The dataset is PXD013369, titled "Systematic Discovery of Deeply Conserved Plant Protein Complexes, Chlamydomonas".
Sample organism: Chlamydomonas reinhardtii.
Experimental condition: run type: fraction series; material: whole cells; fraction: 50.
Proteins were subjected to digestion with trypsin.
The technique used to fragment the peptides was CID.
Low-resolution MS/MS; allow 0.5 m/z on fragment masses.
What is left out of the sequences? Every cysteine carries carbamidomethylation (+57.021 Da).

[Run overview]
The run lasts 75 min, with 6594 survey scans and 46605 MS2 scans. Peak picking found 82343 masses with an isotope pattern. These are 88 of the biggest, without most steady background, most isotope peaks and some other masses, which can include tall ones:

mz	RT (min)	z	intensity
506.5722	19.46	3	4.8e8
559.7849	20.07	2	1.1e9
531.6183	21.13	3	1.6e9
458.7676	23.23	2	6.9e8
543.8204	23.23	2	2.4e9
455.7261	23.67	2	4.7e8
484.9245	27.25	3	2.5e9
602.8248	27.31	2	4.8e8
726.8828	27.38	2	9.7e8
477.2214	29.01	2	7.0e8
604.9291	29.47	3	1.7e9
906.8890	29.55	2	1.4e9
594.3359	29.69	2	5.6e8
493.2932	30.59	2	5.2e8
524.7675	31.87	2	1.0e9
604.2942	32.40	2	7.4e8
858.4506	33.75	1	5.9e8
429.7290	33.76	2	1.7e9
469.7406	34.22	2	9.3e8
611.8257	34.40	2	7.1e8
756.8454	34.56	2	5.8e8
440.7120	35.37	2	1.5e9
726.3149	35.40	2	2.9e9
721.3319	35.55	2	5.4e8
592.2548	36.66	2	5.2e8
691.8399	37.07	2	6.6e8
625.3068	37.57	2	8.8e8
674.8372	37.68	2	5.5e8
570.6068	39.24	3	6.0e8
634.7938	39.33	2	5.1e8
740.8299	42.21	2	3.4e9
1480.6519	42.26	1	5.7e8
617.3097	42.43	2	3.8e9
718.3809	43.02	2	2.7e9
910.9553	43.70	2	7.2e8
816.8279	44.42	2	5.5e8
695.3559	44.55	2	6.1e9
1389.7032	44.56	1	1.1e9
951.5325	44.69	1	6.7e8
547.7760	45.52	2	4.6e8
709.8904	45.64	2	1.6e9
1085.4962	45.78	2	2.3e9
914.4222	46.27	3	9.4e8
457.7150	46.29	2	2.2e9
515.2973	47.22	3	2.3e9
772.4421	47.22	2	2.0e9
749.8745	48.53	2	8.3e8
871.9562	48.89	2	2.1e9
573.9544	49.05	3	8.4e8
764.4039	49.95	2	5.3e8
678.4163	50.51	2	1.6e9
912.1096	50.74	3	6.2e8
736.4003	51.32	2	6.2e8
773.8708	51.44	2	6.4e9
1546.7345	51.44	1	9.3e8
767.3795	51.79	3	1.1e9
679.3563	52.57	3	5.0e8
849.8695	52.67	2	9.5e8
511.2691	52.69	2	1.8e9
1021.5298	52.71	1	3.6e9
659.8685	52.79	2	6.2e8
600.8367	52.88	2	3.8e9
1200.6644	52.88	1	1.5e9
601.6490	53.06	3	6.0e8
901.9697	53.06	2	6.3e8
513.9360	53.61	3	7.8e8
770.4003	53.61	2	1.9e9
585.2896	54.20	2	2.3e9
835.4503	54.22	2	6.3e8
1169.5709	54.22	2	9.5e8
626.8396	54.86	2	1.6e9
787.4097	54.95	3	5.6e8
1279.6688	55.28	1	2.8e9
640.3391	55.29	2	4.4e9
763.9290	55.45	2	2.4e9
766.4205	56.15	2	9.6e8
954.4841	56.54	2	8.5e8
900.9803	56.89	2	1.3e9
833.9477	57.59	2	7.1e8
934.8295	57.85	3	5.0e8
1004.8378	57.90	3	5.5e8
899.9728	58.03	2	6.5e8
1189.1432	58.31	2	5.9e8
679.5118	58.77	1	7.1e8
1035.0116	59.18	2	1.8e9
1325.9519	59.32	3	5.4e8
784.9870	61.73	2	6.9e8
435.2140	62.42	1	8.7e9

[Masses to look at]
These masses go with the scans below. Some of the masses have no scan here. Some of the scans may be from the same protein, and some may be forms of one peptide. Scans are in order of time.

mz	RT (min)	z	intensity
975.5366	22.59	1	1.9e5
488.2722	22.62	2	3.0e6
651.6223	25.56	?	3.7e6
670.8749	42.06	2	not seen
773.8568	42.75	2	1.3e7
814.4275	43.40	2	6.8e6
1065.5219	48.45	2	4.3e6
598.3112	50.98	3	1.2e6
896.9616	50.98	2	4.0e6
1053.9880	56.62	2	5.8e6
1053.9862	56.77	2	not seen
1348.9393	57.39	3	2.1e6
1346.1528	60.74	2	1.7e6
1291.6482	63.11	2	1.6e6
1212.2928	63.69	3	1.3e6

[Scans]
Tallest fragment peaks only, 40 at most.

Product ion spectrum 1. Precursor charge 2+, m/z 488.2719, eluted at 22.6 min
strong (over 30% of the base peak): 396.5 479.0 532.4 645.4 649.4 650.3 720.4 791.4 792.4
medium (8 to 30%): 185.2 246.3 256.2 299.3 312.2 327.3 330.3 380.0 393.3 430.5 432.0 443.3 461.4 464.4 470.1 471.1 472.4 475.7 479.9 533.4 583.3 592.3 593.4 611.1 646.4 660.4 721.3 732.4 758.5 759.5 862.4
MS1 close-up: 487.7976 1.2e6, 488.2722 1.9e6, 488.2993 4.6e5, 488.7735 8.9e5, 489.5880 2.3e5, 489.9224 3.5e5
Annotated peaks: b2 185.2, y2 246.3, b3 256.2, a4 299.3, b4 327.3, y3 393.3, y8(2+) 396.5, y9(2+) 432.0, y4 464.4, precursor-H2O(2+) 479.0, b7 583.3, y5 592.3, y6 649.4, y6 isotope 650.3, y7 720.4, y7 isotope 721.3, y8 791.4, y8 isotope 792.4, y9 862.4
Call: IAAAGQAFAR (prob. 99%)
Source protein: Glycosyl transferase CAP10 domain-containing protein (CHLRE_08g380650v5, A0A2K3DI04)

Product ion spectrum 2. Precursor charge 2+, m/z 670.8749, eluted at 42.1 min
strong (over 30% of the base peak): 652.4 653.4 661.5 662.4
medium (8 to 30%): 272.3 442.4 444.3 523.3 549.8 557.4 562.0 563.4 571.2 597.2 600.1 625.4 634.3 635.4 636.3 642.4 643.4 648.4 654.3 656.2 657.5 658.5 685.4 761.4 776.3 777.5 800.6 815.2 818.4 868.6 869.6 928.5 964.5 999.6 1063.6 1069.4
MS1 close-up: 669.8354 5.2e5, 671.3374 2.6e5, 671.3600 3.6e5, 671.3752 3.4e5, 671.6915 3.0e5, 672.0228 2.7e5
Annotated peaks: a5 442.4, b6-H2O 523.3, y11(2+) 549.8, precursor-H2O(2+) 661.5, y6 685.4, y7 800.6, y9 928.5, y10 999.6, b11-H2O 1063.6
Call: ELVAGADPTLNIK (prob. 85%)
Source protein: non-specific serine/threonine protein kinase (Q6UPR3)

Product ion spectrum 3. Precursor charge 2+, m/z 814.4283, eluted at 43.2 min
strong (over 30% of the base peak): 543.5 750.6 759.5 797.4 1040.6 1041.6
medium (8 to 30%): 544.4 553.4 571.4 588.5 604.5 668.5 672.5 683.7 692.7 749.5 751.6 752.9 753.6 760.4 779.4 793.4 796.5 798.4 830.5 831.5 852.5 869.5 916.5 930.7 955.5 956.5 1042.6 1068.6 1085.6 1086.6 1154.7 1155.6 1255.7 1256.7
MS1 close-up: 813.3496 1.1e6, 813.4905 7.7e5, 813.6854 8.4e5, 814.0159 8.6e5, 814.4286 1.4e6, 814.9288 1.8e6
Annotated peaks: y5 543.5, y5 isotope 544.4, b6-NH3 571.4, b6 588.5, y6 672.5, y14(2+) 692.7, y7 759.5, y7 isotope 760.4, y8 830.5, y8 isotope 831.5, b9-NH3 852.5, b9 869.5, y10 1040.6, y10 isotope 1041.6, b11-NH3 1068.6, b11 1085.6, b11 isotope 1086.6, y11 1154.7, y11 isotope 1155.6, y12 1255.7, y12 isotope 1256.7
Call: MIGATNPLASEPGTIR (prob. 99%)
Source protein: Nucleoside diphosphate kinase (CHLRE_16g650550v5, A8J9H8)

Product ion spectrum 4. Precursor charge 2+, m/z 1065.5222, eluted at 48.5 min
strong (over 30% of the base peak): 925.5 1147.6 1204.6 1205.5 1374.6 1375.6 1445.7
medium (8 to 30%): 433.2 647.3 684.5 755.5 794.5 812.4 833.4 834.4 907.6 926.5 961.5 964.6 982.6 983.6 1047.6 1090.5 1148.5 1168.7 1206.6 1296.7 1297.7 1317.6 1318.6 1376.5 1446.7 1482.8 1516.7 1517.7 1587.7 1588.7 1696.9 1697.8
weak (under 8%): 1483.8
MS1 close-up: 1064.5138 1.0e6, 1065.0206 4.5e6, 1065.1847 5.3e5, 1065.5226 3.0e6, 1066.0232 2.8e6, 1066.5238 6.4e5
Annotated peaks: y3 433.2, y5 647.3, b7 684.5, b8 755.5, b9-H2O or y16(2+) 794.5, b9 812.4, y7 833.4, y7 isotope 834.4, b10-H2O 907.6, b10 925.5, b10 isotope 926.5, y8 961.5, b11-H2O 964.6, b11 982.6, b11 isotope 983.6, y9 1090.5, y10 1147.6, y10 isotope 1148.5, b13 1168.7, y11 1204.6, y11 isotope 1205.5, b14 1296.7, b14 isotope 1297.7, y12 1317.6, y12 isotope 1318.6, y13 1374.6, y13 isotope 1375.6, y14 1445.7, y14 isotope 1446.7, b16 1482.8, b16 isotope 1483.8, y15 1516.7, y15 isotope 1517.7, y16 1587.7, y16 isotope 1588.7, b18 1696.9, b18 isotope 1697.8
Call: SEILVAAAGLGGEQGEDVEER picked at isotope +1 (prob. 99%)
Source protein: Glycosyl transferase CAP10 domain-containing protein (CHLRE_08g380650v5, A0A2K3DI04)

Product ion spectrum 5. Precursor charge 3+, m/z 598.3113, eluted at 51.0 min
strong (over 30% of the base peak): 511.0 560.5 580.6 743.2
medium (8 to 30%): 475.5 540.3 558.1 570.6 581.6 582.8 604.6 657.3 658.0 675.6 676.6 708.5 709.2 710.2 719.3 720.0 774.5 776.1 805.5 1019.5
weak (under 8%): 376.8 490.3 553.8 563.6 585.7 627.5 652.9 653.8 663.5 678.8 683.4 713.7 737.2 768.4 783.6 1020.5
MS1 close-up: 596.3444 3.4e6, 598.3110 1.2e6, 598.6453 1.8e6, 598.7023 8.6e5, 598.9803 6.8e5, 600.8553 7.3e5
Annotated peaks: y5 604.6, y12-H2O(2+) 627.5, b12(2+) 652.9, y6 675.6, y6 isotope 676.6, y7 774.5, b9 1019.5, b9 isotope 1020.5
Call: RYDSELLAAVADINSR (prob. 90%)
Source protein: Glycosyl transferase CAP10 domain-containing protein (CHLRE_08g380650v5, A0A2K3DI04)

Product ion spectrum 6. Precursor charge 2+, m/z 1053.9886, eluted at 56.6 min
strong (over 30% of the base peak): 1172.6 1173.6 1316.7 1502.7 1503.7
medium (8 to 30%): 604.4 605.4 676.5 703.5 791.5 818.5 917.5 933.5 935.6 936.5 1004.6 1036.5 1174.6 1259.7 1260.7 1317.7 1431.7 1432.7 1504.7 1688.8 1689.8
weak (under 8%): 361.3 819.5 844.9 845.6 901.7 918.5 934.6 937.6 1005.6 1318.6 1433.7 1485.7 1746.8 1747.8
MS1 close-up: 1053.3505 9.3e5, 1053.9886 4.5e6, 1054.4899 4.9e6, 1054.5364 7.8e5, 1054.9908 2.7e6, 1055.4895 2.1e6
Annotated peaks: y2 361.3, y4 604.4, b5 605.4, b6 676.5, y5 703.5, b7 791.5, y6 818.5, y6 isotope 819.5, y15(2+) 844.9, y16(2+) 901.7, b9-H2O 917.5, b9-H2O isotope 918.5, y7 933.5, y7 isotope 934.6, b9 935.6, b9 isotope 936.5, y8 1004.6, y8 isotope 1005.6, y10 1172.6, y10 isotope 1173.6, y11 1259.7, y11 isotope 1260.7, y12 1316.7, y12 isotope 1317.7, y13 1431.7, y13 isotope 1432.7, y14 1502.7, b15 1503.7, b15 isotope 1504.7, y15 1688.8, y15 isotope 1689.8, b17 1746.8, b17 isotope 1747.8
Call: YAALWADGSPAADDVGWWR (prob. 99%)
Source protein: Glycosyl transferase CAP10 domain-containing protein (CHLRE_08g380650v5, A0A2K3DI04)

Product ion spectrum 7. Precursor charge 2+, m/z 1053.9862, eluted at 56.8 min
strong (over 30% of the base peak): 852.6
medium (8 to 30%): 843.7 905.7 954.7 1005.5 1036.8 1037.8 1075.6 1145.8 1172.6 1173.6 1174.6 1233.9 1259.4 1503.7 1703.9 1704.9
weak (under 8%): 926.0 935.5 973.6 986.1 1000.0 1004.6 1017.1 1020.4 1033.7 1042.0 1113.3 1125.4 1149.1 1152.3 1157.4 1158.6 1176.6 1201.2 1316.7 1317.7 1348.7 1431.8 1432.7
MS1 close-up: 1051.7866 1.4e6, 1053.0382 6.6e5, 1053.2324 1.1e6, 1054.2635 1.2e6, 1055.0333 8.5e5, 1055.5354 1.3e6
The same precursor as scan 6 and at about the same time. Shared peaks include that scan's b9, b15, y10, y12 and y13.
Annotated peaks: b9 935.5, y9 1075.6, y10 1172.6, y12 1316.7, y12 isotope 1317.7, y13 1431.8, y13 isotope 1432.7, b15 1503.7
Call: YAALWADGSPAADDVGWWR (prob. 90%)
Source protein: Glycosyl transferase CAP10 domain-containing protein (CHLRE_08g380650v5, A0A2K3DI04)

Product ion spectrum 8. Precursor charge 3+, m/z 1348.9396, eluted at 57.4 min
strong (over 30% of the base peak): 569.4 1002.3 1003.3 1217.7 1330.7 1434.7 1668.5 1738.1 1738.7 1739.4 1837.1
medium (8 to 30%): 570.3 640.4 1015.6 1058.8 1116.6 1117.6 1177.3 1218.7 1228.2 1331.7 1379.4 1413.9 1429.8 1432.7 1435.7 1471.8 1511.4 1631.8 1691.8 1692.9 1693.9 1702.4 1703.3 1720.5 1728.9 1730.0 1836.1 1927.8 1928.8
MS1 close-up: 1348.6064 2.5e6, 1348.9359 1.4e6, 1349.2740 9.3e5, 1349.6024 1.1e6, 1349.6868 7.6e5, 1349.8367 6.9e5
Annotated peaks: y5 569.4, y5 isotope 570.3, y6 640.4, y18(2+) 1002.3, y9 1015.6, y19(2+) 1058.8, y10 1116.6, y10 isotope 1117.6, y11 1217.7, y11 isotope 1218.7, y12 1330.7, y12 isotope 1331.7, b29(2+) 1413.9, y13 1429.8, y27-H2O(2+) 1434.7, y15 1691.8, y15 isotope 1692.9, b34(2+) 1702.4, y33(2+) 1703.3, b35-H2O(2+) 1728.9, b35(2+) 1738.1, b37(2+) 1836.1, b21 1927.8, b21 isotope 1928.8
Call: YGVGSSSSGSSSNDGSSSSSYIPDVDFVITTEDMAPVTPR picked at isotope +2 (prob. 85%)
Source protein: Glycosyl transferase CAP10 domain-containing protein (CHLRE_08g380650v5, A0A2K3DI04)

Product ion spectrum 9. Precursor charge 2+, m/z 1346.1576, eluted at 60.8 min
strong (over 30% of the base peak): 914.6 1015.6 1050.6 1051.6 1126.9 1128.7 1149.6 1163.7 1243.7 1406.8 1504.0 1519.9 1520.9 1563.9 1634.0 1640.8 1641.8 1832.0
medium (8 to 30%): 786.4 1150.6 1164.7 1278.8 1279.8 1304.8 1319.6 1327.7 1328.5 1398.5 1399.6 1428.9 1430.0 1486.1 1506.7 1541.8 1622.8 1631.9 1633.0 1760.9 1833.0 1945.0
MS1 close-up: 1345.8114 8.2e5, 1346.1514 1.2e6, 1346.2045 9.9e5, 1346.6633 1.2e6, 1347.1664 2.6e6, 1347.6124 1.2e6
Annotated peaks: y10 1050.6, y10 isotope 1051.6, y11 1149.6, y11 isotope 1150.6, y12 1278.8, y12 isotope 1279.8, y13 1406.8, y14 1519.9, y14 isotope 1520.9, b15 1541.8, b16-H2O 1622.8, y15 1633.0, b16 1640.8, b16 isotope 1641.8
Call: EAEGAVDEAADILQEVPVETFGAMAK picked at isotope +1 (prob. 60%)
Source protein: PCI domain-containing protein (CHLRE_14g632775v5, A0A2K3CYU3), if the peptide is right

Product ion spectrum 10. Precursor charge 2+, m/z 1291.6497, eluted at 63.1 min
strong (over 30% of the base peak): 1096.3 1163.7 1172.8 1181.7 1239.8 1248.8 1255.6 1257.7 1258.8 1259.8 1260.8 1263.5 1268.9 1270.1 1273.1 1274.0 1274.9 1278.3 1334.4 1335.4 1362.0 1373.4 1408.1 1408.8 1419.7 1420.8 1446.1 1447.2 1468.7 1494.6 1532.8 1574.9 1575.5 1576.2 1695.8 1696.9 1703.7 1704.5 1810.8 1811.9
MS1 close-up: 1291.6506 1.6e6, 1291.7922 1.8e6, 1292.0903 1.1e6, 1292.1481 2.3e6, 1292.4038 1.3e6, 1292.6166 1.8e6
Annotated peaks: y20(2+) 1096.3, b10 1163.7, y11 1172.8, y12 1259.8, y12 isotope 1260.8, y13 1419.7, y13 isotope 1420.8, y14 1532.8, y15 1695.8, y15 isotope 1696.9, y16 1810.8, y16 isotope 1811.9
Call: PFFPALVDYICSGPVVAMVWEGK (prob. 90%)
Source protein: Nucleoside diphosphate kinase (CHLRE_16g650550v5, A8J9H8)

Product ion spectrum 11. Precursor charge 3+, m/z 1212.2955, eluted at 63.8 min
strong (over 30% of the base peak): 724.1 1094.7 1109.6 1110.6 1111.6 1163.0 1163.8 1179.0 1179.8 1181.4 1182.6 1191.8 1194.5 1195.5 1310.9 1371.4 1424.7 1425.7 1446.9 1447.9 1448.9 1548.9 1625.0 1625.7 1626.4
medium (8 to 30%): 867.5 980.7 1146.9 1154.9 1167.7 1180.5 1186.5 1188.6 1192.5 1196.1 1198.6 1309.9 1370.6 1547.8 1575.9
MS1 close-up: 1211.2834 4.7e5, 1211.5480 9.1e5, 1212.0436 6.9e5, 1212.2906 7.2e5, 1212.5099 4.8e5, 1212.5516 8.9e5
Annotated peaks: y14(2+) 724.1, y10 1110.6, y10 isotope 1111.6, y11 1181.4, y11 isotope 1182.6, y23(2+) 1194.5, y14 1446.9, y14 isotope 1447.9, y15 1547.8, b29(2+) 1625.0
Call: HCYMLWLLQSYATALAYTPPAAAWAGQLVPLR picked at isotope +2 (prob. 55%)
Source protein: Glycosyl transferase CAP10 domain-containing protein (CHLRE_08g380650v5, A0A2K3DI04), if the peptide is right

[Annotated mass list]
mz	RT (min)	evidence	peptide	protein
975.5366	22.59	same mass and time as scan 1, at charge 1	IAAAGQAFAR	Glycosyl transferase CAP10 domain-containing protein (A0A2K3DI04)
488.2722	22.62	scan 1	IAAAGQAFAR	Glycosyl transferase CAP10 domain-containing protein (A0A2K3DI04)
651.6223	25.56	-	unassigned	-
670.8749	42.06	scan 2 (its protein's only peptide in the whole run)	ELVAGADPTLNIK	non-specific serine/threonine protein kinase (Q6UPR3) (rests on one peptide)
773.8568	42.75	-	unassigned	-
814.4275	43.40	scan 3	MIGATNPLASEPGTIR	Nucleoside diphosphate kinase (A8J9H8)
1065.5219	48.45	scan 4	SEILVAAAGLGGEQGEDVEER picked at isotope +1	Glycosyl transferase CAP10 domain-containing protein (A0A2K3DI04)
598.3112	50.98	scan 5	RYDSELLAAVADINSR	Glycosyl transferase CAP10 domain-containing protein (A0A2K3DI04)
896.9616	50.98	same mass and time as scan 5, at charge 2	RYDSELLAAVADINSR	Glycosyl transferase CAP10 domain-containing protein (A0A2K3DI04)
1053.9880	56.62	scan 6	YAALWADGSPAADDVGWWR	Glycosyl transferase CAP10 domain-containing protein (A0A2K3DI04)
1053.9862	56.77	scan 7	YAALWADGSPAADDVGWWR	Glycosyl transferase CAP10 domain-containing protein (A0A2K3DI04)
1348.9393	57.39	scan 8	YGVGSSSSGSSSNDGSSSSSYIPDVDFVITTEDMAPVTPR picked at isotope +2	Glycosyl transferase CAP10 domain-containing protein (A0A2K3DI04)
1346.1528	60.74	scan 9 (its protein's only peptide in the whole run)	EAEGAVDEAADILQEVPVETFGAMAK picked at isotope +1 (uncertain)	PCI domain-containing protein (A0A2K3CYU3), if the peptide is right (rests on one peptide)
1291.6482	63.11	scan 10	PFFPALVDYICSGPVVAMVWEGK	Nucleoside diphosphate kinase (A8J9H8)
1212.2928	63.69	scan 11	HCYMLWLLQSYATALAYTPPAAAWAGQLVPLR picked at isotope +2 (uncertain)	Glycosyl transferase CAP10 domain-containing protein (A0A2K3DI04), if the peptide is right

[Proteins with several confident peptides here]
- Scans 1, 4, 5, 6, 7 and 8: 5 peptides of Glycosyl transferase CAP10 domain-containing protein (CHLRE_08g380650v5, A0A2K3DI04). These scans cover residues 135-153, 222-261, 299-314, 655-664 and 709-729 of its 805 residues. Scan 11 may belong here too.
- Scans 3 and 10: 2 peptides of Nucleoside diphosphate kinase (CHLRE_16g650550v5, A8J9H8). These scans cover residues 58-80 and 89-104 of its 150 residues.